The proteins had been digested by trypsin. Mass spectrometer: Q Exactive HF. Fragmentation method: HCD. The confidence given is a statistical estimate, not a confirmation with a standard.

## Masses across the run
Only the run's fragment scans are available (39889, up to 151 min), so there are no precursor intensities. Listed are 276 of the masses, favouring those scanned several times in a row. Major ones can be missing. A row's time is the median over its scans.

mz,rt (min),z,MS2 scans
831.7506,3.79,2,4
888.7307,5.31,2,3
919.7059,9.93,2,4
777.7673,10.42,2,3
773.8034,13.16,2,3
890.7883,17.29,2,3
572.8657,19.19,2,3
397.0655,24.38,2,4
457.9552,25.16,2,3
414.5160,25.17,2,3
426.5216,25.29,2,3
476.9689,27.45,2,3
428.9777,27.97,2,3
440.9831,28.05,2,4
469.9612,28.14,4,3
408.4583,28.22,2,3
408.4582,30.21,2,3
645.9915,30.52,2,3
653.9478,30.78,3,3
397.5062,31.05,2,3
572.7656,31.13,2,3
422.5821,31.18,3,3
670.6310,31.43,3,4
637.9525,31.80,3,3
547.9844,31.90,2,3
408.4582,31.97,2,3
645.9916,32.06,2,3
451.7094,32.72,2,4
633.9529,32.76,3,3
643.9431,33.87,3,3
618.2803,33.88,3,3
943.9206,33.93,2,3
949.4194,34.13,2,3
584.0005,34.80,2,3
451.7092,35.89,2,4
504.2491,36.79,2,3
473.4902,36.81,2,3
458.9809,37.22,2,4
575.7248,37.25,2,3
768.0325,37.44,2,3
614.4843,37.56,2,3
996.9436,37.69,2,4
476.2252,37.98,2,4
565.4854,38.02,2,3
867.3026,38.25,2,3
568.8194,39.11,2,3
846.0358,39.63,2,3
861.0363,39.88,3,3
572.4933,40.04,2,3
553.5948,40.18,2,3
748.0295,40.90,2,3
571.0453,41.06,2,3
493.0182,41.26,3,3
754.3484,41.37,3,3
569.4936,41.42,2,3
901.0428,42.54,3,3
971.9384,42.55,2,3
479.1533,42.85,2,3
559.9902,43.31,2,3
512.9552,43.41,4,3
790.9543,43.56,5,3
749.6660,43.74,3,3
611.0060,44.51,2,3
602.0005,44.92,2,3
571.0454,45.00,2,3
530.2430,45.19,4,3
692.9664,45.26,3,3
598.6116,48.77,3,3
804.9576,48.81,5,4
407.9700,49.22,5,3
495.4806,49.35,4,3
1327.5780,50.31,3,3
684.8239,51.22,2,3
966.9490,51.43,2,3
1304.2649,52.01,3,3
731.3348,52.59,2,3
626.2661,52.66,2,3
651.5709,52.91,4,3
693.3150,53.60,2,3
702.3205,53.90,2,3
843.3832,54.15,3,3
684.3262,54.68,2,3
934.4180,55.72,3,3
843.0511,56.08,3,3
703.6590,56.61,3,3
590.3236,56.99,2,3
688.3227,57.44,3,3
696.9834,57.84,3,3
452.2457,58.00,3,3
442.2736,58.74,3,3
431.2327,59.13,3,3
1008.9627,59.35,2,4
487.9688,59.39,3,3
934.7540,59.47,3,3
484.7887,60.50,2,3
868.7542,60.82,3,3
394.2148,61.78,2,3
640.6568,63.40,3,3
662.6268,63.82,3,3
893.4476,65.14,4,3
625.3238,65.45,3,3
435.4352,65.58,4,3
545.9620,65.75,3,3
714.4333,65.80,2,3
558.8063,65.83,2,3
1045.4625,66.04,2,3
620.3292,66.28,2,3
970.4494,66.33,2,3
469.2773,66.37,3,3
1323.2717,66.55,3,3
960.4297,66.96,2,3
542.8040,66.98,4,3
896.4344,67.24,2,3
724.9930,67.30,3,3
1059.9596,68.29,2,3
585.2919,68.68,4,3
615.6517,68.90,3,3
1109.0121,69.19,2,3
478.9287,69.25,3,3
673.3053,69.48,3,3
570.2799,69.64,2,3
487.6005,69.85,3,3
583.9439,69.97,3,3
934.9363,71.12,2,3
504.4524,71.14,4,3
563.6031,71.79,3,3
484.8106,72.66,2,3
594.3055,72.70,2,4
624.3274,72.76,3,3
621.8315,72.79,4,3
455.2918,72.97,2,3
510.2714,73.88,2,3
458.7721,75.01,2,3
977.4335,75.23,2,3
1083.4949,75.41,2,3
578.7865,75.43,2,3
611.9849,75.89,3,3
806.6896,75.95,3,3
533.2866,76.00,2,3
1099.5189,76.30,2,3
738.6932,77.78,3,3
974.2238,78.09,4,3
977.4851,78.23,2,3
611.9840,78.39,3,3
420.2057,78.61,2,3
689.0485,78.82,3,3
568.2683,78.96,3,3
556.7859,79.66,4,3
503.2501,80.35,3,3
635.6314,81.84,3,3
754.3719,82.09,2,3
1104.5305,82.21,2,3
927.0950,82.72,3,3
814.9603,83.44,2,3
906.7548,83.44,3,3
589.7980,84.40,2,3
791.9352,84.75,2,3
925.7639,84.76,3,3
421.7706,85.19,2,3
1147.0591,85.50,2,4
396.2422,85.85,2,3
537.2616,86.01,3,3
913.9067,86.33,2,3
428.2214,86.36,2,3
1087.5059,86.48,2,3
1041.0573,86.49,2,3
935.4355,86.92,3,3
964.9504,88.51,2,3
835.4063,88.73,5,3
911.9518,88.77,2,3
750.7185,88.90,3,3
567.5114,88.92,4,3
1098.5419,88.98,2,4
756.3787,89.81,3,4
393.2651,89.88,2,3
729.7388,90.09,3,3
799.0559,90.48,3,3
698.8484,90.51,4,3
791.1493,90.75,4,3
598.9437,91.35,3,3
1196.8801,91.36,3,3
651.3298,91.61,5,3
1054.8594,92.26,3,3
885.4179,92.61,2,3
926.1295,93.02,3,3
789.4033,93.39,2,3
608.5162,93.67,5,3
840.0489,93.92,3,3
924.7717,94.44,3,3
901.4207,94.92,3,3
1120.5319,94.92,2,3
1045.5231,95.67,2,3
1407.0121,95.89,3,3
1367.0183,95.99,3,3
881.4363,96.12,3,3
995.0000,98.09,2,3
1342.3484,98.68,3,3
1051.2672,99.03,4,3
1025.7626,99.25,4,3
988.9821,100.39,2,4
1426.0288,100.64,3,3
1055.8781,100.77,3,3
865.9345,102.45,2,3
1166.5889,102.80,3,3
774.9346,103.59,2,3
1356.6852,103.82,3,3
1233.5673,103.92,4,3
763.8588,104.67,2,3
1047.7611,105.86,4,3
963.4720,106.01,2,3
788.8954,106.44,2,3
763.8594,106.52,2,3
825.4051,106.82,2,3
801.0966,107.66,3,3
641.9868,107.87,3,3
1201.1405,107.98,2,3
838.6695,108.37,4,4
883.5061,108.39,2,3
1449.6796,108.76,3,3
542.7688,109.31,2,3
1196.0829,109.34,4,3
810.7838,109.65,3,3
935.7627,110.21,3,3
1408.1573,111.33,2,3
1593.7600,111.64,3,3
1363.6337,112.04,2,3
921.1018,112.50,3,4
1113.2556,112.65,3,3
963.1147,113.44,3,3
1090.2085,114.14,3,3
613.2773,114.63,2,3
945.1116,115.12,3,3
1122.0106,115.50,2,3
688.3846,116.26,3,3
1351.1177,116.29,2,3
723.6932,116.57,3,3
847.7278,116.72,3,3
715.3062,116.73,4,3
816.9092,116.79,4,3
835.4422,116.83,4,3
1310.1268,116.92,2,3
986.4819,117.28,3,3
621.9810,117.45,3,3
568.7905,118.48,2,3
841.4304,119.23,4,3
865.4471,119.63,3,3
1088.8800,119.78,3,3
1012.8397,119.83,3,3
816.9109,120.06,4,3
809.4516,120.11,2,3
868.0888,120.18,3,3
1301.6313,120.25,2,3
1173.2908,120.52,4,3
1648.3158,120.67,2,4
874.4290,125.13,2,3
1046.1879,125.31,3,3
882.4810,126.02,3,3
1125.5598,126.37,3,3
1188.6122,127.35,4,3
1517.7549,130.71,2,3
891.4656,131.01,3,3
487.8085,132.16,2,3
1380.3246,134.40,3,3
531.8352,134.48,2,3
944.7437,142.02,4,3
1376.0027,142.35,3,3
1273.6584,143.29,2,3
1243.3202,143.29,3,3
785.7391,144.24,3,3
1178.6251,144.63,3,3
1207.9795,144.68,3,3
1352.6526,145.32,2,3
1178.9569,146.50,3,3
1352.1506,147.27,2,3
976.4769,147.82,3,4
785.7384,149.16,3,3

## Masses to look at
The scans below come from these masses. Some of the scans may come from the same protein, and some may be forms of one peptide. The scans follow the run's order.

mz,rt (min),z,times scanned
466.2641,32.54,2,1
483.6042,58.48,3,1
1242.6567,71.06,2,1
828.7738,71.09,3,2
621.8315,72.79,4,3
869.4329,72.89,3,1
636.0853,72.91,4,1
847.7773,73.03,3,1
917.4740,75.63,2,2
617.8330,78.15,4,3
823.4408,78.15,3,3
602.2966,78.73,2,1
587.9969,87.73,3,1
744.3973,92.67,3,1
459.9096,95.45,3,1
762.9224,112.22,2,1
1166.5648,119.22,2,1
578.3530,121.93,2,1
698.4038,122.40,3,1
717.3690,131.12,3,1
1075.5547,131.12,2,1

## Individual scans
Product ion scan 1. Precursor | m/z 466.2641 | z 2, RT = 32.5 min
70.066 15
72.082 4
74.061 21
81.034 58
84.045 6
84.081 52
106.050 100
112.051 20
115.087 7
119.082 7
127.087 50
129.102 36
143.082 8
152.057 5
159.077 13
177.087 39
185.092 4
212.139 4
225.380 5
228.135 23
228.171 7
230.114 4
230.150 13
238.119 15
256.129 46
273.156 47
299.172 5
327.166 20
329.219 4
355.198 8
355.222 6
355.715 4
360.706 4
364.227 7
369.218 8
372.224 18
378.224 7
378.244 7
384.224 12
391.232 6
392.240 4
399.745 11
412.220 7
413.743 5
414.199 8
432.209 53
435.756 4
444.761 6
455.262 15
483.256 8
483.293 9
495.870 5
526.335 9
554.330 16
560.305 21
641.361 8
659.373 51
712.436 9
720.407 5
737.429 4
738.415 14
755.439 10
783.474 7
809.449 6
Call: no confident match

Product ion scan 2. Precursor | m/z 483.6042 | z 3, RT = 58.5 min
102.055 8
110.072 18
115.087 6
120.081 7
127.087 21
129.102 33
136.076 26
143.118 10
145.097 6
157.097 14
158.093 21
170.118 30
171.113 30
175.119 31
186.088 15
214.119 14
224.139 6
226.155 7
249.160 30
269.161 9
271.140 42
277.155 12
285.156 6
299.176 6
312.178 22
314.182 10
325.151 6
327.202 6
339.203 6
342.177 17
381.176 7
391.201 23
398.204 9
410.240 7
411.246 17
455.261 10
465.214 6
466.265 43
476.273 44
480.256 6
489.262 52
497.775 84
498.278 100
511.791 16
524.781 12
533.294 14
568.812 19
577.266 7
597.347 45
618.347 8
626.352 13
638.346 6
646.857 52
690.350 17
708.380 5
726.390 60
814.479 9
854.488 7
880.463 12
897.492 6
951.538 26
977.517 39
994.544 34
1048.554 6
Call: (+43.01)-IGVNAPKEVSVHR, probability 85%
Annotated peaks:
102.055 8 "E immonium"
110.072 18 "H immonium"
115.087 6 "?"
120.081 7 "?"
127.087 21 "?"
129.102 33 "a1"
136.076 26 "?"
143.118 10 "?"
145.097 6 "?"
157.097 14 "b1"
158.093 21 "y1-NH3"
170.118 30 "?"
171.113 30 "?"
175.119 31 "y1"
186.088 15 "internal NA"
214.119 14 "b2"
224.139 6 "?"
226.155 7 "internal PK"
249.160 30 "?"
269.161 9 "?"
271.140 42 "internal GVN"
277.155 12 "?"
285.156 6 "internal VNA"
299.176 6 "y5++"
312.178 22 "y2"
314.182 10 "?"
325.151 6 "?"
327.202 6 "?"
339.203 6 "?"
342.177 17 "internal GVNA"
381.176 7 "?"
391.201 23 "?"
398.204 9 "?"
410.240 7 "?"
411.246 17 "y3"
455.261 10 "?"
465.214 6 "?"
466.265 43 "?"
476.273 44 "?"
480.256 6 "b5-H2O"
489.262 52 "?"
497.775 84 "?"
498.278 100 "y4"
511.791 16 "y9++"
524.781 12 "?"
533.294 14 "?"
568.812 19 "y10++"
577.266 7 "?"
597.347 45 "y5"
618.347 8 "y11++"
626.352 13 "?"
638.346 6 "y12-NH3++"
646.857 52 "y12++"
690.350 17 "?"
708.380 5 "y6-H2O"
726.390 60 "y6"
814.479 9 "?"
854.488 7 "y7"
880.463 12 "?"
897.492 6 "?"
951.538 26 "?"
977.517 39 "?"
994.544 34 "?"
1048.554 6 "?"

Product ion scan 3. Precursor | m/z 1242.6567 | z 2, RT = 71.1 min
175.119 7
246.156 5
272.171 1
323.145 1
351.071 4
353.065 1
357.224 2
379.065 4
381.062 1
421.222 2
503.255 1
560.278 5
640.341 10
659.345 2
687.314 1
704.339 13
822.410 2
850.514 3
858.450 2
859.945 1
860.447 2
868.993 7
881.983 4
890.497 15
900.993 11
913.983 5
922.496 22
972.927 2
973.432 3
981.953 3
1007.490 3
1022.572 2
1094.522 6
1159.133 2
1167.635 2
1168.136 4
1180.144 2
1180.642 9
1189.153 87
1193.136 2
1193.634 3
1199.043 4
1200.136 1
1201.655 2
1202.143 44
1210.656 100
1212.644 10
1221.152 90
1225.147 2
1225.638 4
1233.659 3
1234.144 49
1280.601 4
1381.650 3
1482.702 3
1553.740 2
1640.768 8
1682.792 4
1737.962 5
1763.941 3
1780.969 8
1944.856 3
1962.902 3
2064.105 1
Call: LQQVGDKPRPK(+43.01)TLFEPGEM(+15.99)VR, probability 40%
Annotated peaks:
175.119 7 "y1"
246.156 5 "?"
272.171 1 "?"
323.145 1 "?"
351.071 4 "?"
353.065 1 "?"
357.224 2 "y3-CH4SO"
379.065 4 "?"
381.062 1 "?"
421.222 2 "y3"
503.255 1 "?"
560.278 5 "?"
640.341 10 "y6-CH4SO"
659.345 2 "?"
687.314 1 "y6-NH3"
704.339 13 "y6"
822.410 2 "?"
850.514 3 "?"
858.450 2 "y14++"
859.945 1 "?"
860.447 2 "?"
868.993 7 "?"
881.983 4 "b15-H2O++"
890.497 15 "y15-CH4SO++"
900.993 11 "?"
913.983 5 "y15-NH3++"
922.496 22 "y15++"
972.927 2 "?"
973.432 3 "?"
981.953 3 "?"
1007.490 3 "?"
1022.572 2 "b9"
1094.522 6 "?"
1159.133 2 "?"
1167.635 2 "?"
1168.136 4 "?"
1180.144 2 "?"
1180.642 9 "?"
1189.153 87 "?"
1193.136 2 "?"
1193.634 3 "?"
1199.043 4 "?"
1200.136 1 "?"
1201.655 2 "?"
1202.143 44 "?"
1210.656 100 "parent-CH4SO++"
1212.644 10 "?"
1221.152 90 "?"
1225.147 2 "?"
1225.638 4 "?"
1233.659 3 "parent-H2O++"
1234.144 49 "parent-NH3++"
1280.601 4 "?"
1381.650 3 "?"
1482.702 3 "?"
1553.740 2 "?"
1640.768 8 "?"
1682.792 4 "?"
1737.962 5 "?"
1763.941 3 "b15-NH3"
1780.969 8 "b15"
1944.856 3 "?"
1962.902 3 "?"
2064.105 1 "?"

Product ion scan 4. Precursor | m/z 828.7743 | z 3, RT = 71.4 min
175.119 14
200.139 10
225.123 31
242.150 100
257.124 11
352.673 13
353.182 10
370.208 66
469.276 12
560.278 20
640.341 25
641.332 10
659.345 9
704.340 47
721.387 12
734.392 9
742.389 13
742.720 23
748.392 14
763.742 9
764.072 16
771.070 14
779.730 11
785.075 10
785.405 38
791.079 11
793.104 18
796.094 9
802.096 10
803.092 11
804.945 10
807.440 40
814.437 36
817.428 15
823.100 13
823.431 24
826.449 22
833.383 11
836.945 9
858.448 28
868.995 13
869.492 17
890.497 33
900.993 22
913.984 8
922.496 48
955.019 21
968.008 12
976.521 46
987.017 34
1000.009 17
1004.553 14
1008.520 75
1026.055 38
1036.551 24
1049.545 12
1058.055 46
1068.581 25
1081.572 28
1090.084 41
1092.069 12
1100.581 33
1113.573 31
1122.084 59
Call: LQQVGDKPRPK(+43.01)TLFEPGEM(+15.99)VR, probability 20%; or LQQVGDK(+43.01)PRPKTLFEPGEM(+15.99)VR, probability 10%; or LQQVGDKPRPK(+43.01)TLFEP(+15.99)GEMVR, probability 5%
The doubt is over which residue is modified.
Annotated peaks (best match):
175.119 14 "y1"
200.139 10 "?"
225.123 31 "b2-NH3"
242.150 100 "b2"
257.124 11 "internal QQ"
352.673 13 "y6++"
353.182 10 "b3-NH3"
370.208 66 "b3"
469.276 12 "b4"
560.278 20 "?"
640.341 25 "y6-CH4SO"
641.332 10 "?"
659.345 9 "?"
704.340 47 "y6"
721.387 12 "?"
734.392 9 "?"
742.389 13 "?"
742.720 23 "?"
748.392 14 "y19+++"
763.742 9 "?"
764.072 16 "?"
771.070 14 "?"
779.730 11 "?"
785.075 10 "?"
785.405 38 "?"
791.079 11 "y20+++"
793.104 18 "?"
796.094 9 "?"
802.096 10 "?"
803.092 11 "?"
804.945 10 "?"
807.440 40 "parent-CH4SO+++"
814.437 36 "?"
817.428 15 "?"
823.100 13 "parent-NH3+++"
823.431 24 "parent-NH3+++ M+1"
826.449 22 "y14-CH4SO++"
833.383 11 "y7"
836.945 9 "?"
858.448 28 "y14++"
868.995 13 "?"
869.492 17 "?"
890.497 33 "y15-CH4SO++"
900.993 22 "?"
913.984 8 "y15-NH3++"
922.496 48 "y15++"
955.019 21 "?"
968.008 12 "?"
976.521 46 "y17-CH4SO++"
987.017 34 "?"
1000.009 17 "y17-NH3++"
1004.553 14 "?"
1008.520 75 "y17++"
1026.055 38 "y18-CH4SO++"
1036.551 24 "?"
1049.545 12 "y18-NH3++"
1058.055 46 "y18++"
1068.581 25 "?"
1081.572 28 "?"
1090.084 41 "y19-CH4SO++"
1092.069 12 "?"
1100.581 33 "?"
1113.573 31 "y19-NH3++"
1122.084 59 "y19++"

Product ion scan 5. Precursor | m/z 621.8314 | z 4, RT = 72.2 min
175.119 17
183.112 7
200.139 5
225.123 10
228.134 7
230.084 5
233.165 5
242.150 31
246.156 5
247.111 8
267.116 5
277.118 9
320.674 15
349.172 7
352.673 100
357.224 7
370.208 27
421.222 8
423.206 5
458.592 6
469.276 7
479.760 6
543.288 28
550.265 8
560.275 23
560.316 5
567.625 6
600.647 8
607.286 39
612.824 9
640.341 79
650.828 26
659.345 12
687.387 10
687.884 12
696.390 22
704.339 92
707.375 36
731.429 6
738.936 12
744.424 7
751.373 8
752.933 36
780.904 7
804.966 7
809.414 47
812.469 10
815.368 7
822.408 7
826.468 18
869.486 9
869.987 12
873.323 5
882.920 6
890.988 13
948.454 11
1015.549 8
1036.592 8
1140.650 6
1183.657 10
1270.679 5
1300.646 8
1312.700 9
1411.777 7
Call: LQQVGDKPRPK(+43.01)TLFEPGEM(+15.99)VR, probability 70%; or LQQVGDK(+43.01)PRPKTLFEPGEM(+15.99)VR, probability 15%
The doubt is over which residue is modified.
Annotated peaks (best match):
175.119 17 "y1"
183.112 7 "?"
200.139 5 "internal QV-CO"
225.123 10 "b2-NH3"
228.134 7 "internal QV"
230.084 5 "?"
233.165 5 "?"
242.150 31 "b2"
246.156 5 "?"
247.111 8 "internal M(+15.99)V"
267.116 5 "?"
277.118 9 "internal FE"
320.674 15 "y6-CH4SO++"
349.172 7 "?"
352.673 100 "y6++"
357.224 7 "y3-CH4SO"
370.208 27 "b3"
421.222 8 "y3"
423.206 5 "?"
458.592 6 "?"
469.276 7 "b4"
479.760 6 "?"
543.288 28 "y5-CH4SO"
550.265 8 "y4"
560.275 23 "?"
560.316 5 "b10++"
567.625 6 "?"
600.647 8 "?"
607.286 39 "y5"
612.824 9 "?"
640.341 79 "y6-CH4SO"
650.828 26 "?"
659.345 12 "?"
687.387 10 "b12-H2O++"
687.884 12 "b12-NH3++"
696.390 22 "b12++"
704.339 92 "y6"
707.375 36 "?"
731.429 6 "?"
738.936 12 "?"
744.424 7 "b13-NH3++"
751.373 8 "?"
752.933 36 "b13++"
780.904 7 "?"
804.966 7 "?"
809.414 47 "?"
812.469 10 "?"
815.368 7 "y7-H2O"
822.408 7 "?"
826.468 18 "b14++"
869.486 9 "?"
869.987 12 "?"
873.323 5 "?"
882.920 6 "?"
890.988 13 "b15++"
948.454 11 "?"
1015.549 8 "?"
1036.592 8 "?"
1140.650 6 "?"
1183.657 10 "?"
1270.679 5 "?"
1300.646 8 "?"
1312.700 9 "?"
1411.777 7 "?"

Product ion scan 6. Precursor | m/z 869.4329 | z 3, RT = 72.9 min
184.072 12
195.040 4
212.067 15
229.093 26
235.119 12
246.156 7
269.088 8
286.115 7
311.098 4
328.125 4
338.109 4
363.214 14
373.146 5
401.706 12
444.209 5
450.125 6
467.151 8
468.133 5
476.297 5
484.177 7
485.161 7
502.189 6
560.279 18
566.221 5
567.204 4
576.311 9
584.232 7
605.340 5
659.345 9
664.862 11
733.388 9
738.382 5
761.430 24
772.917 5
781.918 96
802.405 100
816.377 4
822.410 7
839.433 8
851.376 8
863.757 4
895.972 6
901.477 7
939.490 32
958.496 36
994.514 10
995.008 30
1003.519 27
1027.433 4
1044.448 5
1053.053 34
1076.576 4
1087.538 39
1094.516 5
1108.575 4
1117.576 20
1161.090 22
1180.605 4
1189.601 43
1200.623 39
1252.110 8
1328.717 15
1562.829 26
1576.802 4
Call: NNGSEVQSLDPHKIEGVPESNVSR(+14.02), probability 65%; or NNGSEVQSLDPHKIEGVPE(+14.02)SNVSR, probability 20%
The doubt is over which residue is modified.
Annotated peaks (best match):
184.072 12 "?"
195.040 4 "?"
212.067 15 "b2-NH3"
229.093 26 "b2"
235.119 12 "internal PH"
246.156 7 "?"
269.088 8 "b3-NH3"
286.115 7 "b3"
311.098 4 "?"
328.125 4 "?"
338.109 4 "?"
363.214 14 "internal PHK"
373.146 5 "b4"
401.706 12 "y7++"
444.209 5 "internal SEVQ"
450.125 6 "?"
467.151 8 "?"
468.133 5 "?"
476.297 5 "internal PHKI"
484.177 7 "b5-H2O"
485.161 7 "b5-NH3"
502.189 6 "b5"
560.279 18 "?"
566.221 5 "?"
567.204 4 "?"
576.311 9 "y5"
584.232 7 "b6-NH3"
605.340 5 "internal PHKIE"
659.345 9 "?"
664.862 11 "y12++"
733.388 9 "y13++"
738.382 5 "?"
761.430 24 "?"
772.917 5 "y14-H2O++"
781.918 96 "y14++"
802.405 100 "y7"
816.377 4 "?"
822.410 7 "?"
839.433 8 "y15++"
851.376 8 "?"
863.757 4 "parent-NH3+++"
895.972 6 "y16++"
901.477 7 "y8"
939.490 32 "y17++"
958.496 36 "y9"
994.514 10 "y18-H2O++"
995.008 30 "y18-NH3++"
1003.519 27 "y18++"
1027.433 4 "b10-NH3"
1044.448 5 "?"
1053.053 34 "y19++"
1076.576 4 "?"
1087.538 39 "y10"
1094.516 5 "?"
1108.575 4 "y20-H2O++"
1117.576 20 "y20++"
1161.090 22 "y21++"
1180.605 4 "y22-H2O++"
1189.601 43 "y22++"
1200.623 39 "y11"
1252.110 8 "?"
1328.717 15 "y12"
1562.829 26 "y14"
1576.802 4 "?"

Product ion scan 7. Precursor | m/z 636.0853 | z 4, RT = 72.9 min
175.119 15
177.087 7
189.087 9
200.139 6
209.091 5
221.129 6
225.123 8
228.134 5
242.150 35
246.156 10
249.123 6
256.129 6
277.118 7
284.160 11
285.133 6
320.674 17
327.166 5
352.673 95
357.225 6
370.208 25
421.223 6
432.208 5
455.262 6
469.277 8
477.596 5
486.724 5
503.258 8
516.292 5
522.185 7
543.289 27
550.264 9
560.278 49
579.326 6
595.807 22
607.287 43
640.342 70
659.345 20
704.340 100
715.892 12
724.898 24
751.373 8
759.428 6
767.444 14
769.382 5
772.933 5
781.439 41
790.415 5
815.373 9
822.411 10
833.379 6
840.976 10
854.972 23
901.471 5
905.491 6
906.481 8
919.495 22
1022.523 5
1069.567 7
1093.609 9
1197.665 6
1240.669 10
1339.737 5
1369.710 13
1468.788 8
Call: LQQVGDKPRPK(+100.02)TLFEPGEM(+15.99)VR, probability 45%; or LQQVGDK(+100.02)PRPKTLFEPGEM(+15.99)VR, probability 35%
The doubt is over which residue is modified.
Annotated peaks (best match):
175.119 15 "y1"
177.087 7 "?"
189.087 9 "?"
200.139 6 "internal QV-CO"
209.091 5 "?"
221.129 6 "?"
225.123 8 "b2-NH3"
228.134 5 "internal QV"
242.150 35 "b2"
246.156 10 "?"
249.123 6 "internal FE-CO"
256.129 6 "?"
277.118 7 "internal FE"
284.160 11 "?"
285.133 6 "?"
320.674 17 "y6-CH4SO++"
327.166 5 "?"
352.673 95 "y6++"
357.225 6 "y3-CH4SO"
370.208 25 "b3"
421.223 6 "y3"
432.208 5 "?"
455.262 6 "?"
469.277 8 "b4"
477.596 5 "?"
486.724 5 "?"
503.258 8 "?"
516.292 5 "?"
522.185 7 "?"
543.289 27 "y5-CH4SO"
550.264 9 "y4"
560.278 49 "?"
579.326 6 "internal PRPK(+100.02)"
595.807 22 "?"
607.287 43 "y5"
640.342 70 "y6-CH4SO"
659.345 20 "?"
704.340 100 "y6"
715.892 12 "b12-H2O++"
724.898 24 "b12++"
751.373 8 "y12-H2O++"
759.428 6 "?"
767.444 14 "?"
769.382 5 "y7-CH4SO"
772.933 5 "b13-NH3++"
781.439 41 "b13++"
790.415 5 "?"
815.373 9 "y7-H2O"
822.411 10 "?"
833.379 6 "y7"
840.976 10 "?"
854.972 23 "b14++"
901.471 5 "?"
905.491 6 "?"
906.481 8 "?"
919.495 22 "b15++"
1022.523 5 "?"
1069.567 7 "?"
1093.609 9 "?"
1197.665 6 "?"
1240.669 10 "?"
1339.737 5 "?"
1369.710 13 "?"
1468.788 8 "?"

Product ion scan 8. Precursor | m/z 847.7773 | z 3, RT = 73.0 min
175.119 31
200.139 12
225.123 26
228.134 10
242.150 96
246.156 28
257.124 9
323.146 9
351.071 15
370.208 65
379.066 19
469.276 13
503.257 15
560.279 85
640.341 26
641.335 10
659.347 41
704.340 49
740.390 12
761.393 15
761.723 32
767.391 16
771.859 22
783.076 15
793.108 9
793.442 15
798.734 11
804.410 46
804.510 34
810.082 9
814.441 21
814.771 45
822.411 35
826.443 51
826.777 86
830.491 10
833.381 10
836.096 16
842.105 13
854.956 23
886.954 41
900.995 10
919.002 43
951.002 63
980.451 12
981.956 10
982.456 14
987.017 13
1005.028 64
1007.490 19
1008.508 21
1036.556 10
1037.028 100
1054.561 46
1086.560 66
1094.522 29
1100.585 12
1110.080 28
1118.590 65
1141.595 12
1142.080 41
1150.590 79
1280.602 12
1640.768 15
Call: LQQVGDKPRPK(+100.02)TLFEPGEM(+15.99)VR, probability 65%; or LQQVGDKPRPK(+100.02)TLFEP(+15.99)GEMVR, probability 20%
The doubt is over which residue is modified.
Annotated peaks (best match):
175.119 31 "y1"
200.139 12 "internal QV-CO"
225.123 26 "b2-NH3"
228.134 10 "internal QV"
242.150 96 "b2"
246.156 28 "?"
257.124 9 "internal QQ"
323.146 9 "?"
351.071 15 "?"
370.208 65 "b3"
379.066 19 "?"
469.276 13 "b4"
503.257 15 "?"
560.279 85 "?"
640.341 26 "y6-CH4SO"
641.335 10 "?"
659.347 41 "?"
704.340 49 "y6"
740.390 12 "?"
761.393 15 "?"
761.723 32 "?"
767.391 16 "y19+++"
771.859 22 "?"
783.076 15 "?"
793.108 9 "?"
793.442 15 "?"
798.734 11 "?"
804.410 46 "?"
804.510 34 "?"
810.082 9 "y20+++"
814.441 21 "?"
814.771 45 "?"
822.411 35 "?"
826.443 51 "parent-CH4SO+++"
826.777 86 "parent-CH4SO+++ M+1"
830.491 10 "?"
833.381 10 "y7"
836.096 16 "?"
842.105 13 "parent-NH3+++"
854.956 23 "y14-CH4SO++"
886.954 41 "y14++"
900.995 10 "?"
919.002 43 "y15-CH4SO++"
951.002 63 "y15++"
980.451 12 "y8"
981.956 10 "?"
982.456 14 "?"
987.017 13 "?"
1005.028 64 "y17-CH4SO++"
1007.490 19 "?"
1008.508 21 "y16++"
1036.556 10 "?"
1037.028 100 "y17++"
1054.561 46 "y18-CH4SO++"
1086.560 66 "y18++"
1094.522 29 "?"
1100.585 12 "?"
1110.080 28 "?"
1118.590 65 "y19-CH4SO++"
1141.595 12 "?"
1142.080 41 "y19-NH3++"
1150.590 79 "y19++"
1280.602 12 "?"
1640.768 15 "?"

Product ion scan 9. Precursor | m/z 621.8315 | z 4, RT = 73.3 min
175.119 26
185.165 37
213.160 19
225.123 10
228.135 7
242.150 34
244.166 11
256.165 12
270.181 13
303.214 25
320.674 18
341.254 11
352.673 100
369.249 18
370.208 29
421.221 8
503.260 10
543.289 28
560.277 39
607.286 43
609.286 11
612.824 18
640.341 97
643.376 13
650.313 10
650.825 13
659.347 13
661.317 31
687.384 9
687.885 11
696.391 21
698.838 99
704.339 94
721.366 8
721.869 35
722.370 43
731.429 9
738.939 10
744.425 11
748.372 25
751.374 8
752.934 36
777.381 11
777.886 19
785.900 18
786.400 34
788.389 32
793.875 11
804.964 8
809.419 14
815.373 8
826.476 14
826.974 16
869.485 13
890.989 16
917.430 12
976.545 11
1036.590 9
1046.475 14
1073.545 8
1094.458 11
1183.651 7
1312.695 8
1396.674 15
Call: LQQVGDKPRPK(+43.01)TLFEPGEM(+15.99)VR, probability 20%; or LQQVGDK(+43.01)PRPKTLFEPGEM(+15.99)VR, probability 15%
The doubt is over which residue is modified.
Annotated peaks (best match):
175.119 26 "y1"
185.165 37 "?"
213.160 19 "?"
225.123 10 "b2-NH3"
228.135 7 "?"
242.150 34 "b2"
244.166 11 "?"
256.165 12 "?"
270.181 13 "?"
303.214 25 "?"
320.674 18 "y6-CH4SO++"
341.254 11 "?"
352.673 100 "y6++"
369.249 18 "?"
370.208 29 "b3"
421.221 8 "y3"
503.260 10 "?"
543.289 28 "y5-CH4SO"
560.277 39 "?"
607.286 43 "y5"
609.286 11 "?"
612.824 18 "?"
640.341 97 "y6-CH4SO"
643.376 13 "?"
650.313 10 "?"
650.825 13 "?"
659.347 13 "?"
661.317 31 "?"
687.384 9 "b12-H2O++"
687.885 11 "b12-H2O++ M+1"
696.391 21 "b12++"
698.838 99 "?"
704.339 94 "y6"
721.366 8 "?"
721.869 35 "?"
722.370 43 "?"
731.429 9 "?"
738.939 10 "?"
744.425 11 "b13-NH3++"
748.372 25 "?"
751.374 8 "?"
752.934 36 "b13++"
777.381 11 "?"
777.886 19 "?"
785.900 18 "?"
786.400 34 "?"
788.389 32 "?"
793.875 11 "?"
804.964 8 "?"
809.419 14 "?"
815.373 8 "y7-H2O"
826.476 14 "?"
826.974 16 "?"
869.485 13 "?"
890.989 16 "b15++"
917.430 12 "?"
976.545 11 "?"
1036.590 9 "?"
1046.475 14 "?"
1073.545 8 "?"
1094.458 11 "?"
1183.651 7 "?"
1312.695 8 "?"
1396.674 15 "?"

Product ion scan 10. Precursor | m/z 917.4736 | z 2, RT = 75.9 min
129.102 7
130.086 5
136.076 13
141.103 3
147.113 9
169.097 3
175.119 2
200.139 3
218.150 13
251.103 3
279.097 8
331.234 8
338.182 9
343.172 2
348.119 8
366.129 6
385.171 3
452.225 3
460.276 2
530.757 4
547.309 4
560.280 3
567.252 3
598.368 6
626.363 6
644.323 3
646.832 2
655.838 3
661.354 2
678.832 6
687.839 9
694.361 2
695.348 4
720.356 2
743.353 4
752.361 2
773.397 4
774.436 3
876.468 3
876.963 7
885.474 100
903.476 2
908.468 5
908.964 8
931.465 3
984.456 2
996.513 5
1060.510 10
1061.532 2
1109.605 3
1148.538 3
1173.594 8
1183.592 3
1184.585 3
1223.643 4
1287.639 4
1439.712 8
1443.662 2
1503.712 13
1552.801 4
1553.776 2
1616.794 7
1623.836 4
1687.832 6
Call: RGELGIM(+15.99)GTELNSELAK, probability 99%
Annotated peaks:
129.102 7 "y1-H2O"
130.086 5 "y1-NH3"
136.076 13 "?"
141.103 3 "?"
147.113 9 "y1"
169.097 3 "?"
175.119 2 "?"
200.139 3 "y2-H2O"
218.150 13 "y2"
251.103 3 "?"
279.097 8 "?"
331.234 8 "y3"
338.182 9 "?"
343.172 2 "b3"
348.119 8 "?"
366.129 6 "?"
385.171 3 "?"
452.225 3 "?"
460.276 2 "y4"
530.757 4 "b10++"
547.309 4 "y5"
560.280 3 "?"
567.252 3 "?"
598.368 6 "a6"
626.363 6 "b6"
644.323 3 "b12++"
646.832 2 "?"
655.838 3 "?"
661.354 2 "y6"
678.832 6 "b13-H2O++"
687.839 9 "b13++"
694.361 2 "?"
695.348 4 "?"
720.356 2 "?"
743.353 4 "b14-H2O++"
752.361 2 "b14++"
773.397 4 "b7"
774.436 3 "y7"
876.468 3 "?"
876.963 7 "?"
885.474 100 "y8-H2O"
903.476 2 "y8"
908.468 5 "parent-H2O++"
908.964 8 "parent-NH3++"
931.465 3 "b9"
984.456 2 "?"
996.513 5 "b10-CH4SO"
1060.510 10 "b10"
1061.532 2 "?"
1109.605 3 "?"
1148.538 3 "?"
1173.594 8 "b11"
1183.592 3 "?"
1184.585 3 "?"
1223.643 4 "b12-CH4SO"
1287.639 4 "b12"
1439.712 8 "b14-CH4SO"
1443.662 2 "?"
1503.712 13 "b14"
1552.801 4 "b15-CH4SO"
1553.776 2 "?"
1616.794 7 "b15"
1623.836 4 "b16-CH4SO"
1687.832 6 "b16"

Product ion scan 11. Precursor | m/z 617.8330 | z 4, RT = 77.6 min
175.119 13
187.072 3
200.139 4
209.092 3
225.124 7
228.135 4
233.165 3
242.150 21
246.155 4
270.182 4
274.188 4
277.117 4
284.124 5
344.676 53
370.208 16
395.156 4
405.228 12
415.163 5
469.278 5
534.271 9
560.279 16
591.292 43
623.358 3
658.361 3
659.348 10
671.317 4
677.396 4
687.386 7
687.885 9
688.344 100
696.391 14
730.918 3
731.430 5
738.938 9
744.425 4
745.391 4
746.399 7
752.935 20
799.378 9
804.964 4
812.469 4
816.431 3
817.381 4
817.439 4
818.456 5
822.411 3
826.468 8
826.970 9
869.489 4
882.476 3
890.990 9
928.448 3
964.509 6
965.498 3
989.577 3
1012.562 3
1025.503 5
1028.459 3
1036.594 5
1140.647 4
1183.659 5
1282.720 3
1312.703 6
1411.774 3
Call: LQQVGDKPRPK(+43.01)TLFEPGEMVR, probability 50%; or LQQVGDK(+43.01)PRPKTLFEPGEMVR, probability 35%
The doubt is over which residue is modified.
Annotated peaks (best match):
175.119 13 "y1"
187.072 3 "internal GE"
200.139 4 "internal QV-CO"
209.092 3 "?"
225.124 7 "b2-NH3"
228.135 4 "internal QV"
233.165 3 "?"
242.150 21 "b2"
246.155 4 "?"
270.182 4 "?"
274.188 4 "y2"
277.117 4 "internal FE"
284.124 5 "internal EPG"
344.676 53 "y6++"
370.208 16 "b3"
395.156 4 "?"
405.228 12 "y3"
415.163 5 "internal PGEM"
469.278 5 "b4"
534.271 9 "y4"
560.279 16 "?"
591.292 43 "y5"
623.358 3 "internal PRPK(+43.01)T"
658.361 3 "?"
659.348 10 "?"
671.317 4 "y6-NH3"
677.396 4 "?"
687.386 7 "b12-H2O++"
687.885 9 "b12-NH3++"
688.344 100 "y6"
696.391 14 "b12++"
730.918 3 "?"
731.430 5 "?"
738.938 9 "?"
744.425 4 "b13-NH3++"
745.391 4 "?"
746.399 7 "?"
752.935 20 "b13++"
799.378 9 "y7-H2O"
804.964 4 "?"
812.469 4 "?"
816.431 3 "?"
817.381 4 "y7"
817.439 4 "?"
818.456 5 "?"
822.411 3 "?"
826.468 8 "b14++"
826.970 9 "b14++ M+1"
869.489 4 "?"
882.476 3 "b15-NH3++"
890.990 9 "b15++"
928.448 3 "?"
964.509 6 "?"
965.498 3 "?"
989.577 3 "?"
1012.562 3 "?"
1025.503 5 "?"
1028.459 3 "?"
1036.594 5 "?"
1140.647 4 "?"
1183.659 5 "?"
1282.720 3 "?"
1312.703 6 "?"
1411.774 3 "?"

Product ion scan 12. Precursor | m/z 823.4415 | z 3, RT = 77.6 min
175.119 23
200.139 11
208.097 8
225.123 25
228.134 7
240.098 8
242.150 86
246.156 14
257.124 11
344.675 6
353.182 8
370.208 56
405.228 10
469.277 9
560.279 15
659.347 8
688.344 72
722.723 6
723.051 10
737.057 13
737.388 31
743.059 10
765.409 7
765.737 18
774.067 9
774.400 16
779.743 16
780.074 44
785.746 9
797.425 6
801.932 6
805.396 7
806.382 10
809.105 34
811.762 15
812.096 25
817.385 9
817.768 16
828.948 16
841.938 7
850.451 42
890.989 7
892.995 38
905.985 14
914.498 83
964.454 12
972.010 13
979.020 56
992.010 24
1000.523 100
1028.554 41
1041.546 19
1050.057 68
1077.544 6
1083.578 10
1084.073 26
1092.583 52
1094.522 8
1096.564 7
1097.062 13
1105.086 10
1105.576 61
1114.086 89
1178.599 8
Call: LQQVGDKPRPK(+43.01)TLFEPGEMVR, probability 45%; or LQQVGDK(+43.01)PRPKTLFEPGEMVR, probability 45%
The doubt is over which residue is modified.
Annotated peaks (best match):
175.119 23 "y1"
200.139 11 "internal QV-CO"
208.097 8 "?"
225.123 25 "b2-NH3"
228.134 7 "internal QV"
240.098 8 "?"
242.150 86 "b2"
246.156 14 "?"
257.124 11 "internal QQ"
344.675 6 "y6++"
353.182 8 "b3-NH3"
370.208 56 "b3"
405.228 10 "y3"
469.277 9 "b4"
560.279 15 "?"
659.347 8 "?"
688.344 72 "y6"
722.723 6 "?"
723.051 10 "?"
737.057 13 "?"
737.388 31 "?"
743.059 10 "y19+++"
765.409 7 "?"
765.737 18 "?"
774.067 9 "?"
774.400 16 "?"
779.743 16 "?"
780.074 44 "?"
785.746 9 "y20+++"
797.425 6 "?"
801.932 6 "y13++"
805.396 7 "?"
806.382 10 "?"
809.105 34 "?"
811.762 15 "?"
812.096 25 "?"
817.385 9 "y7"
817.768 16 "parent-NH3+++"
828.948 16 "?"
841.938 7 "y14-NH3++"
850.451 42 "y14++"
890.989 7 "b15++"
892.995 38 "?"
905.985 14 "y15-NH3++"
914.498 83 "y15++"
964.454 12 "y8"
972.010 13 "y16++"
979.020 56 "?"
992.010 24 "y17-NH3++"
1000.523 100 "y17++"
1028.554 41 "?"
1041.546 19 "y18-NH3++"
1050.057 68 "y18++"
1077.544 6 "y9"
1083.578 10 "?"
1084.073 26 "?"
1092.583 52 "?"
1094.522 8 "?"
1096.564 7 "?"
1097.062 13 "?"
1105.086 10 "y19-H2O++"
1105.576 61 "y19-NH3++"
1114.086 89 "y19++"
1178.599 8 "?"

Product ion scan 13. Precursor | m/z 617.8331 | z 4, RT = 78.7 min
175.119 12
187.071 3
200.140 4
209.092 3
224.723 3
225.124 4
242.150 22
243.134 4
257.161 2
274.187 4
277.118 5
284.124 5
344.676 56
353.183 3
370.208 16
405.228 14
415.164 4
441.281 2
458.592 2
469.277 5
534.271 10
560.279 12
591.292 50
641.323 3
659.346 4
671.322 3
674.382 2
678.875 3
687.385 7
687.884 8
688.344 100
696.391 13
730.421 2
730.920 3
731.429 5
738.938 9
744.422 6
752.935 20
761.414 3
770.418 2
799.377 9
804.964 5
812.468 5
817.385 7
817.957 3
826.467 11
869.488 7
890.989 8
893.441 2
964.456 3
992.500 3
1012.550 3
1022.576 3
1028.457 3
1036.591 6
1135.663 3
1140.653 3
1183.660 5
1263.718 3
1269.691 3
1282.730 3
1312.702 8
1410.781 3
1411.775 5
Call: LQQVGDKPRPK(+43.01)TLFEPGEMVR, probability 75%; or LQQVGDK(+43.01)PRPKTLFEPGEMVR, probability 10%
The doubt is over which residue is modified.
Annotated peaks (best match):
175.119 12 "y1"
187.071 3 "internal GE"
200.140 4 "?"
209.092 3 "?"
224.723 3 "?"
225.124 4 "b2-NH3"
242.150 22 "b2"
243.134 4 "?"
257.161 2 "y2-NH3"
274.187 4 "y2"
277.118 5 "internal FE"
284.124 5 "internal EPG"
344.676 56 "y6++"
353.183 3 "b3-NH3"
370.208 16 "b3"
405.228 14 "y3"
415.164 4 "internal PGEM"
441.281 2 "a4"
458.592 2 "?"
469.277 5 "b4"
534.271 10 "y4"
560.279 12 "?"
591.292 50 "y5"
641.323 3 "b6"
659.346 4 "?"
671.322 3 "y6-NH3"
674.382 2 "?"
678.875 3 "?"
687.385 7 "b12-H2O++"
687.884 8 "b12-NH3++"
688.344 100 "y6"
696.391 13 "b12++"
730.421 2 "?"
730.920 3 "?"
731.429 5 "?"
738.938 9 "?"
744.422 6 "b13-NH3++"
752.935 20 "b13++"
761.414 3 "?"
770.418 2 "?"
799.377 9 "y7-H2O"
804.964 5 "?"
812.468 5 "?"
817.385 7 "y7"
817.957 3 "b14-NH3++"
826.467 11 "b14++"
869.488 7 "?"
890.989 8 "b15++"
893.441 2 "?"
964.456 3 "y8"
992.500 3 "?"
1012.550 3 "?"
1022.576 3 "b9"
1028.457 3 "?"
1036.591 6 "?"
1135.663 3 "?"
1140.653 3 "?"
1183.660 5 "?"
1263.718 3 "?"
1269.691 3 "?"
1282.730 3 "?"
1312.702 8 "?"
1410.781 3 "?"
1411.775 5 "?"

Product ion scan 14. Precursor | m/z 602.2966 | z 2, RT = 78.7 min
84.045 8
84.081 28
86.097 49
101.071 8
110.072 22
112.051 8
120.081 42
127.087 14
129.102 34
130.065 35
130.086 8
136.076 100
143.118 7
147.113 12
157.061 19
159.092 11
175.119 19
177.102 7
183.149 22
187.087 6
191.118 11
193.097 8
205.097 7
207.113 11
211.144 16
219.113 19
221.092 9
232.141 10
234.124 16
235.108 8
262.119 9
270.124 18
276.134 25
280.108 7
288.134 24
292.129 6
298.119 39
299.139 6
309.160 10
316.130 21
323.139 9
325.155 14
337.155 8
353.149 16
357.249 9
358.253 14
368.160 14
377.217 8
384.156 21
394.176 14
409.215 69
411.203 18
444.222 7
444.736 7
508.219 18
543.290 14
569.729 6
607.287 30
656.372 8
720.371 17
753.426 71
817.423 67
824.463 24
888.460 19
Call: EWAPLVM(+15.99)EGR, probability 99%
Annotated peaks:
84.045 8 "E-H2O immonium"
84.081 28 "?"
86.097 49 "L/I immonium"
101.071 8 "?"
110.072 22 "?"
112.051 8 "?"
120.081 42 "?"
127.087 14 "?"
129.102 34 "?"
130.065 35 "?"
130.086 8 "?"
136.076 100 "?"
143.118 7 "?"
147.113 12 "?"
157.061 19 "?"
159.092 11 "W immonium"
175.119 19 "y1"
177.102 7 "?"
183.149 22 "?"
187.087 6 "?"
191.118 11 "?"
193.097 8 "?"
205.097 7 "?"
207.113 11 "?"
211.144 16 "?"
219.113 19 "?"
221.092 9 "?"
232.141 10 "y2"
234.124 16 "?"
235.108 8 "?"
262.119 9 "?"
270.124 18 "?"
276.134 25 "?"
280.108 7 "?"
288.134 24 "a2"
292.129 6 "?"
298.119 39 "b2-H2O"
299.139 6 "?"
309.160 10 "?"
316.130 21 "b2"
323.139 9 "?"
325.155 14 "?"
337.155 8 "?"
353.149 16 "?"
357.249 9 "?"
358.253 14 "?"
368.160 14 "?"
377.217 8 "y7-CH4SO++"
384.156 21 "?"
394.176 14 "?"
409.215 69 "y7++"
411.203 18 "?"
444.222 7 "y4-CH4SO"
444.736 7 "y8++"
508.219 18 "y4"
543.290 14 "y5-CH4SO"
569.729 6 "?"
607.287 30 "y5"
656.372 8 "y6-CH4SO"
720.371 17 "y6"
753.426 71 "y7-CH4SO"
817.423 67 "y7"
824.463 24 "y8-CH4SO"
888.460 19 "y8"

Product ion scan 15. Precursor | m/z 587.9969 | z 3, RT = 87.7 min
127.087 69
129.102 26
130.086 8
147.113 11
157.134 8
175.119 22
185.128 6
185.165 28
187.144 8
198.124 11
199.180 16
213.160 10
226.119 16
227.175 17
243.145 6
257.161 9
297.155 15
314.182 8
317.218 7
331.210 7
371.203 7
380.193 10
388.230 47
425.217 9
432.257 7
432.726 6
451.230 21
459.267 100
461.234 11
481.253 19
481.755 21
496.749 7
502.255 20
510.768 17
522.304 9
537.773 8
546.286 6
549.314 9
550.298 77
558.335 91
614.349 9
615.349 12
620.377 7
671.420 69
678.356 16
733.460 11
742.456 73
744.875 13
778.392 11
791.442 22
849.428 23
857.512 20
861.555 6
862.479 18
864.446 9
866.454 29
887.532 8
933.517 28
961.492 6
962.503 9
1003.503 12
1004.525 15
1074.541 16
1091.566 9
Call: LEHAVPMAK(+43.01)ALVAGGVR, probability 90%
Annotated peaks:
127.087 69 "?"
129.102 26 "?"
130.086 8 "?"
147.113 11 "?"
157.134 8 "internal AL-CO"
175.119 22 "y1"
185.128 6 "internal AL"
185.165 28 "internal LV-CO"
187.144 8 "?"
198.124 11 "?"
199.180 16 "?"
213.160 10 "internal LV"
226.119 16 "b4++"
227.175 17 "?"
243.145 6 "internal AK(+43.01)"
257.161 9 "y2-NH3"
297.155 15 "?"
314.182 8 "y3-NH3"
317.218 7 "?"
331.210 7 "y3"
371.203 7 "y4-NH3"
380.193 10 "b3"
388.230 47 "y4"
425.217 9 "b8++"
432.257 7 "?"
432.726 6 "?"
451.230 21 "b4"
459.267 100 "y5"
461.234 11 "?"
481.253 19 "?"
481.755 21 "?"
496.749 7 "?"
502.255 20 "b9-NH3++"
510.768 17 "b9++"
522.304 9 "a5"
537.773 8 "b10-NH3++"
546.286 6 "b10++"
549.314 9 "?"
550.298 77 "b5"
558.335 91 "y6"
614.349 9 "?"
615.349 12 "?"
620.377 7 "?"
671.420 69 "y7"
678.356 16 "?"
733.460 11 "?"
742.456 73 "y8"
744.875 13 "?"
778.392 11 "b7"
791.442 22 "?"
849.428 23 "b8"
857.512 20 "?"
861.555 6 "?"
862.479 18 "?"
864.446 9 "?"
866.454 29 "?"
887.532 8 "?"
933.517 28 "?"
961.492 6 "?"
962.503 9 "?"
1003.503 12 "b9-NH3"
1004.525 15 "?"
1074.541 16 "b10-NH3"
1091.566 9 "b10"

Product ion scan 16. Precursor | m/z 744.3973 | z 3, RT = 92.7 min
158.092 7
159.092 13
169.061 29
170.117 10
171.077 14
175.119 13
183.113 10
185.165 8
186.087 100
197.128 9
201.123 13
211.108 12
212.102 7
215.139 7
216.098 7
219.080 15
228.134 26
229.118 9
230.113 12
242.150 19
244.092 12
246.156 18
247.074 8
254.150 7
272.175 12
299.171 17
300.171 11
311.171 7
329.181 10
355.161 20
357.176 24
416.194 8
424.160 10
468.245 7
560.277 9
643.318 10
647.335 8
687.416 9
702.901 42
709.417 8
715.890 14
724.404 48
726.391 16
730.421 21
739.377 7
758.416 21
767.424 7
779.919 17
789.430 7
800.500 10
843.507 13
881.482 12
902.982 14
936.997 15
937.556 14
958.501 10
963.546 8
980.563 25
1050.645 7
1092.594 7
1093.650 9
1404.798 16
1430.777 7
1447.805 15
Call: GQIQDIEPEQIHLAIK(+43.01)EAR, probability 80%
Annotated peaks:
158.092 7 "a2"
159.092 13 "?"
169.061 29 "b2-NH3"
170.117 10 "?"
171.077 14 "?"
175.119 13 "y1"
183.113 10 "?"
185.165 8 "?"
186.087 100 "b2"
197.128 9 "?"
201.123 13 "internal DI-CO"
211.108 12 "?"
212.102 7 "?"
215.139 7 "?"
216.098 7 "internal QD-CO"
219.080 15 "?"
228.134 26 "?"
229.118 9 "internal DI"
230.113 12 "?"
242.150 19 "internal QI"
244.092 12 "internal QD"
246.156 18 "y2"
247.074 8 "?"
254.150 7 "?"
272.175 12 "?"
299.171 17 "b3"
300.171 11 "?"
311.171 7 "?"
329.181 10 "?"
355.161 20 "internal PEQ"
357.176 24 "internal IQD"
416.194 8 "?"
424.160 10 "?"
468.245 7 "internal PEQI"
560.277 9 "?"
643.318 10 "?"
647.335 8 "?"
687.416 9 "?"
702.901 42 "?"
709.417 8 "?"
715.890 14 "y12-NH3++"
724.404 48 "y12++"
726.391 16 "?"
730.421 21 "y6"
739.377 7 "?"
758.416 21 "?"
767.424 7 "?"
779.919 17 "y13-H2O++"
789.430 7 "?"
800.500 10 "?"
843.507 13 "y7"
881.482 12 "?"
902.982 14 "y15++"
936.997 15 "?"
937.556 14 "?"
958.501 10 "y16-NH3++"
963.546 8 "y8-NH3"
980.563 25 "y8"
1050.645 7 "?"
1092.594 7 "?"
1093.650 9 "y9"
1404.798 16 "?"
1430.777 7 "y12-NH3"
1447.805 15 "y12"

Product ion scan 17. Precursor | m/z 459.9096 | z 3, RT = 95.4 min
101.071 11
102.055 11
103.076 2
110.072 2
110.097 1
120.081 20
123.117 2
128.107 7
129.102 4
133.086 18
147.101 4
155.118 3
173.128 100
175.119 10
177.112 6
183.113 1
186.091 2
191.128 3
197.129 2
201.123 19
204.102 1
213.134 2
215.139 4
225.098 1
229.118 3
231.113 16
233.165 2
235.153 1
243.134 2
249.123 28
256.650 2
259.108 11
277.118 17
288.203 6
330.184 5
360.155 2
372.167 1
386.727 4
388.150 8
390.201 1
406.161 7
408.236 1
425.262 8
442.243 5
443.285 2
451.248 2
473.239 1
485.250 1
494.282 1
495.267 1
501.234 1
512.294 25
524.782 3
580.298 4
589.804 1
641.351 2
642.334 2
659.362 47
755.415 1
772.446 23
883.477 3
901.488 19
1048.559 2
Call: TVEFEIFSHLR, probability 99%
Annotated peaks:
101.071 11 "?"
102.055 11 "E immonium"
103.076 2 "?"
110.072 2 "H immonium"
110.097 1 "?"
120.081 20 "F immonium"
123.117 2 "?"
128.107 7 "?"
129.102 4 "?"
133.086 18 "?"
147.101 4 "?"
155.118 3 "?"
173.128 100 "a2"
175.119 10 "y1"
177.112 6 "?"
183.113 1 "b2-H2O"
186.091 2 "?"
191.128 3 "?"
197.129 2 "?"
201.123 19 "b2"
204.102 1 "?"
213.134 2 "y3++"
215.139 4 "internal EI-CO"
225.098 1 "internal SH"
229.118 3 "internal VE"
231.113 16 "?"
233.165 2 "?"
235.153 1 "?"
243.134 2 "internal EI"
249.123 28 "internal EF-CO"
256.650 2 "y4++"
259.108 11 "internal EF-H2O"
277.118 17 "internal EF"
288.203 6 "y2"
330.184 5 "y5++"
360.155 2 "?"
372.167 1 "internal FSH"
386.727 4 "y6++"
388.150 8 "internal EFE-H2O"
390.201 1 "internal FEI"
406.161 7 "internal EFE"
408.236 1 "y3-NH3"
425.262 8 "y3"
442.243 5 "y7-H2O++"
443.285 2 "?"
451.248 2 "y7++"
473.239 1 "?"
485.250 1 "internal IFSH"
494.282 1 "y4-H2O"
495.267 1 "y4-NH3"
501.234 1 "?"
512.294 25 "y4"
524.782 3 "y8++"
580.298 4 "y9-H2O++"
589.804 1 "?"
641.351 2 "y5-H2O"
642.334 2 "y5-NH3"
659.362 47 "y5"
755.415 1 "y6-NH3"
772.446 23 "y6"
883.477 3 "y7-H2O"
901.488 19 "y7"
1048.559 2 "y8"

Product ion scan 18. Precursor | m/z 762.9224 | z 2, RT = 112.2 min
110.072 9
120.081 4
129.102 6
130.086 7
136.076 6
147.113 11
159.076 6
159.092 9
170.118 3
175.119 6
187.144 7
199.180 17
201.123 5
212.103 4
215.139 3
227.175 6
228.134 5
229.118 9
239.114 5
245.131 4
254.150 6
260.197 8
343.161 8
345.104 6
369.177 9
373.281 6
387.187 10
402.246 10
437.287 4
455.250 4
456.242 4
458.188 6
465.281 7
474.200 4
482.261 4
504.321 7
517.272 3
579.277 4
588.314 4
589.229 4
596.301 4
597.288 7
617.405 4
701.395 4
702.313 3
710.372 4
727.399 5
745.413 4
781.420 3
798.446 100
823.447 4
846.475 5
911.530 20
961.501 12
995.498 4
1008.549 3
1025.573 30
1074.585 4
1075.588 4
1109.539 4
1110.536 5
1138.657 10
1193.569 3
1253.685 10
Call: no peptide assigned

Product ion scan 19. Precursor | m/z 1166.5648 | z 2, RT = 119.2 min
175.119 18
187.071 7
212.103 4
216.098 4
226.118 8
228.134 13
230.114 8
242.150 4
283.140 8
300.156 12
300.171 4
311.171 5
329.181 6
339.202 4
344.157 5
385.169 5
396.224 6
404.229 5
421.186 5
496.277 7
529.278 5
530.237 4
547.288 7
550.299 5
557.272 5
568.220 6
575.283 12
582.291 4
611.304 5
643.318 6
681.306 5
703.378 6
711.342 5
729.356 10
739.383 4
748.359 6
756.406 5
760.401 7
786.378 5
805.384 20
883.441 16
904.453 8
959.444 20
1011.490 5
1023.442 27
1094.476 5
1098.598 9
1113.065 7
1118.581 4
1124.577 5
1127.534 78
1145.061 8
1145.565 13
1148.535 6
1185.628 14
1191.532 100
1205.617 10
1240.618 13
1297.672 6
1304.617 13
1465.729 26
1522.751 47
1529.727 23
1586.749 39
Call: GELFGAK(+43.01)GPQLPAPNMLM(+15.99)MDR, probability 85%
Annotated peaks:
175.119 18 "y1"
187.071 7 "b2"
212.103 4 "internal PN"
216.098 4 "?"
226.118 8 "internal PQ"
228.134 13 "?"
230.114 8 "?"
242.150 4 "internal QL"
283.140 8 "internal GPQ"
300.156 12 "b3"
300.171 4 "?"
311.171 5 "?"
329.181 6 "?"
339.202 4 "internal PQL"
344.157 5 "?"
385.169 5 "?"
396.224 6 "internal GPQL"
404.229 5 "?"
421.186 5 "y3"
496.277 7 "?"
529.278 5 "?"
530.237 4 "?"
547.288 7 "a6"
550.299 5 "?"
557.272 5 "b6-H2O"
568.220 6 "y4"
575.283 12 "b6"
582.291 4 "?"
611.304 5 "?"
643.318 6 "?"
681.306 5 "y5"
703.378 6 "?"
711.342 5 "?"
729.356 10 "b7-NH3"
739.383 4 "?"
748.359 6 "?"
756.406 5 "?"
760.401 7 "?"
786.378 5 "b8-NH3"
805.384 20 "?"
883.441 16 "?"
904.453 8 "?"
959.444 20 "y8-CH4SO"
1011.490 5 "b10-NH3"
1023.442 27 "y8"
1094.476 5 "y9"
1098.598 9 "?"
1113.065 7 "?"
1118.581 4 "?"
1124.577 5 "b11-NH3"
1127.534 78 "y10-CH4SO"
1145.061 8 "?"
1145.565 13 "?"
1148.535 6 "?"
1185.628 14 "?"
1191.532 100 "y10"
1205.617 10 "?"
1240.618 13 "y11-CH4SO"
1297.672 6 "?"
1304.617 13 "y11"
1465.729 26 "y13-CH4SO"
1522.751 47 "y14-CH4SO"
1529.727 23 "y13"
1586.749 39 "y14"

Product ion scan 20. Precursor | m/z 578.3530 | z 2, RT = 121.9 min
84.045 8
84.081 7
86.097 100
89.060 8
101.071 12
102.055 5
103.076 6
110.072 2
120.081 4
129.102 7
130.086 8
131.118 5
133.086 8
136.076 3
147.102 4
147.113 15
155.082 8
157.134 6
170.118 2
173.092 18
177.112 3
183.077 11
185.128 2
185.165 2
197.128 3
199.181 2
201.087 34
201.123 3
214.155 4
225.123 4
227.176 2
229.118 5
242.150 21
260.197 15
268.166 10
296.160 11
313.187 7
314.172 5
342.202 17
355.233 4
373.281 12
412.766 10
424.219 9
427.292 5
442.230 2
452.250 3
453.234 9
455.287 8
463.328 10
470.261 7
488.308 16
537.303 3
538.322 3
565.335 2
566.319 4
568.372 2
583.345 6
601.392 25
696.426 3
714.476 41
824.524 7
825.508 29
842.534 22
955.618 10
Call: EAIQLLDLLK, probability 99%
Annotated peaks:
84.045 8 "E-H2O immonium"
84.081 7 "K-NH3 immonium"
86.097 100 "L/I immonium"
89.060 8 "?"
101.071 12 "Q immonium"
102.055 5 "a1"
103.076 6 "?"
110.072 2 "?"
120.081 4 "?"
129.102 7 "y1-H2O"
130.086 8 "y1-NH3"
131.118 5 "?"
133.086 8 "?"
136.076 3 "?"
147.102 4 "?"
147.113 15 "y1"
155.082 8 "?"
157.134 6 "internal AI-CO"
170.118 2 "?"
173.092 18 "a2"
177.112 3 "?"
183.077 11 "b2-H2O"
185.128 2 "internal AI"
185.165 2 "?"
197.128 3 "?"
199.181 2 "internal LL-CO"
201.087 34 "b2"
201.123 3 "internal LD-CO"
214.155 4 "internal IQ-CO"
225.123 4 "?"
227.176 2 "internal LL"
229.118 5 "internal LD"
242.150 21 "internal IQ"
260.197 15 "y2"
268.166 10 "?"
296.160 11 "b3-H2O"
313.187 7 "internal AIQ"
314.172 5 "b3"
342.202 17 "internal LLD"
355.233 4 "internal IQL"
373.281 12 "y3"
412.766 10 "y7-H2O++"
424.219 9 "b4-H2O"
427.292 5 "?"
442.230 2 "b4"
452.250 3 "?"
453.234 9 "?"
455.287 8 "internal LLDL"
463.328 10 "?"
470.261 7 "internal QLLD"
488.308 16 "y4"
537.303 3 "b5-H2O"
538.322 3 "?"
565.335 2 "?"
566.319 4 "?"
568.372 2 "?"
583.345 6 "?"
601.392 25 "y5"
696.426 3 "?"
714.476 41 "y6"
824.524 7 "y7-H2O"
825.508 29 "y7-NH3"
842.534 22 "y7"
955.618 10 "y8"

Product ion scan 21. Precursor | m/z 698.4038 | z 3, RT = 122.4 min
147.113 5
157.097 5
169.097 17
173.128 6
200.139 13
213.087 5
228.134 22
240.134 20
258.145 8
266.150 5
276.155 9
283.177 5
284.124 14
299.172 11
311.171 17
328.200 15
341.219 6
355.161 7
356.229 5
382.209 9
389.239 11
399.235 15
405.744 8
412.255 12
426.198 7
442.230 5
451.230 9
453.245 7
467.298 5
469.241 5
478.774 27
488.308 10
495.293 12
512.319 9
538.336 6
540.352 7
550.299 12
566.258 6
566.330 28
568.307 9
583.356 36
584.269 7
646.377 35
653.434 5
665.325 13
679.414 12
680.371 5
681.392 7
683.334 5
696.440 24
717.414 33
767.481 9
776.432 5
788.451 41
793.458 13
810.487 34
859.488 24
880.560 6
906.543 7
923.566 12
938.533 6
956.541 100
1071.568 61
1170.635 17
Call: GVK(+43.01)ALAINLVDPAAAGTVIEK, probability 85%
Annotated peaks:
147.113 5 "y1"
157.097 5 "b2"
169.097 17 "internal PA"
173.128 6 "?"
200.139 13 "internal IN-CO"
213.087 5 "internal DP"
228.134 22 "internal IN"
240.134 20 "internal PAA"
258.145 8 "y2-H2O"
266.150 5 "?"
276.155 9 "y2"
283.177 5 "b6-H2O++"
284.124 14 "internal DPA"
299.172 11 "internal AIN"
311.171 17 "b3-NH3"
328.200 15 "b3"
341.219 6 "internal INL"
355.161 7 "internal DPAA"
356.229 5 "internal K(+43.01)AL"
382.209 9 "b4-NH3"
389.239 11 "y3"
399.235 15 "b4"
405.744 8 "b8++"
412.255 12 "internal LAIN"
426.198 7 "?"
442.230 5 "internal NLVD"
451.230 9 "?"
453.245 7 "?"
467.298 5 "?"
469.241 5 "internal PAAAGT"
478.774 27 "y10++"
488.308 10 "y4"
495.293 12 "b5-NH3"
512.319 9 "b5"
538.336 6 "?"
540.352 7 "?"
550.299 12 "?"
566.258 6 "?"
566.330 28 "b6-NH3"
568.307 9 "?"
583.356 36 "b6"
584.269 7 "?"
646.377 35 "y6"
653.434 5 "?"
665.325 13 "?"
679.414 12 "b7-NH3"
680.371 5 "?"
681.392 7 "?"
683.334 5 "?"
696.440 24 "b7"
717.414 33 "y7"
767.481 9 "?"
776.432 5 "?"
788.451 41 "y8"
793.458 13 "b8-NH3"
810.487 34 "b8"
859.488 24 "y9"
880.560 6 "?"
906.543 7 "b9-NH3"
923.566 12 "b9"
938.533 6 "y10-H2O"
956.541 100 "y10"
1071.568 61 "y11"
1170.635 17 "y12"

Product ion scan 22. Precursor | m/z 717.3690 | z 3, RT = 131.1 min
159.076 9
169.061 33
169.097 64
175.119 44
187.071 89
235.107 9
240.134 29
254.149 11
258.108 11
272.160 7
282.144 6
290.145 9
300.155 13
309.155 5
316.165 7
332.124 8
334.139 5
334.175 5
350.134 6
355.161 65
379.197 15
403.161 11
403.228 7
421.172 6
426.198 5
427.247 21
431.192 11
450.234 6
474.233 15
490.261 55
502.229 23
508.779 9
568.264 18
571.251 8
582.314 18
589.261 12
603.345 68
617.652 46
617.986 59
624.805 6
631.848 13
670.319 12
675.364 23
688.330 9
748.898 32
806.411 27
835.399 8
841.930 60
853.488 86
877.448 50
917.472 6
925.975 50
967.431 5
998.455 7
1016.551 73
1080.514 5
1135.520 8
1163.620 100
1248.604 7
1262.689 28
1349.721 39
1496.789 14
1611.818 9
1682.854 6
Call: none found

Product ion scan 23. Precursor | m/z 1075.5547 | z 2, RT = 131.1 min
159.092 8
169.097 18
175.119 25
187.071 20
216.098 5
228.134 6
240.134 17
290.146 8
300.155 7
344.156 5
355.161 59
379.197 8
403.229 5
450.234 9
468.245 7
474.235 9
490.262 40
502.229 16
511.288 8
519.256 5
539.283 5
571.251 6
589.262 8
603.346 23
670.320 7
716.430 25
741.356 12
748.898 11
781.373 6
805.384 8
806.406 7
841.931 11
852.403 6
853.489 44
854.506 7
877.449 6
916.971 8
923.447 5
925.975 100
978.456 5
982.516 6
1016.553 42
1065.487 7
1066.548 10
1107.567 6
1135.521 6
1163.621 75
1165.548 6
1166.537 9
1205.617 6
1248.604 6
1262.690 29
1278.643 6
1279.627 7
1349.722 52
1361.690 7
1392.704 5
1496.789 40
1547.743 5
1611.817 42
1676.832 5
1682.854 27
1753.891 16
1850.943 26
Call: no reliable match

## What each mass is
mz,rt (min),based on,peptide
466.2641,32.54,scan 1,no label
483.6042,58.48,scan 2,(+43.01)-IGVNAPKEVSVHR
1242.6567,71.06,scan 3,LQQVGDKPRPK(+43.01)TLFEPGEM(+15.99)VR (only a guess)
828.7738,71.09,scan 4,LQQVGDKPRPK(+43.01)TLFEPGEM(+15.99)VR (only a guess)
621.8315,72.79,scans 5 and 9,LQQVGDKPRPK(+43.01)TLFEPGEM(+15.99)VR (site uncertain)
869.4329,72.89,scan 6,NNGSEVQSLDPHKIEGVPESNVSR(+14.02) (site uncertain)
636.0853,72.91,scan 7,LQQVGDKPRPK(+100.02)TLFEPGEM(+15.99)VR (site uncertain)
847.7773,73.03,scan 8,LQQVGDKPRPK(+100.02)TLFEPGEM(+15.99)VR (site uncertain)
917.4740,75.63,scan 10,RGELGIM(+15.99)GTELNSELAK
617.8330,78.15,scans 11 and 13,LQQVGDKPRPK(+43.01)TLFEPGEMVR (site uncertain)
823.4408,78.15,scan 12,LQQVGDKPRPK(+43.01)TLFEPGEMVR (site uncertain)
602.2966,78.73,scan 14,EWAPLVM(+15.99)EGR
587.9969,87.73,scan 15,LEHAVPMAK(+43.01)ALVAGGVR
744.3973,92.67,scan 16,GQIQDIEPEQIHLAIK(+43.01)EAR (uncertain)
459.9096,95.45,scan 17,TVEFEIFSHLR
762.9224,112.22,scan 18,no label
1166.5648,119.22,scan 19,GELFGAK(+43.01)GPQLPAPNMLM(+15.99)MDR
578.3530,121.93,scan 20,EAIQLLDLLK
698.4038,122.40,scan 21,GVK(+43.01)ALAINLVDPAAAGTVIEK
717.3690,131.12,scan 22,no label
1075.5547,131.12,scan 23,no label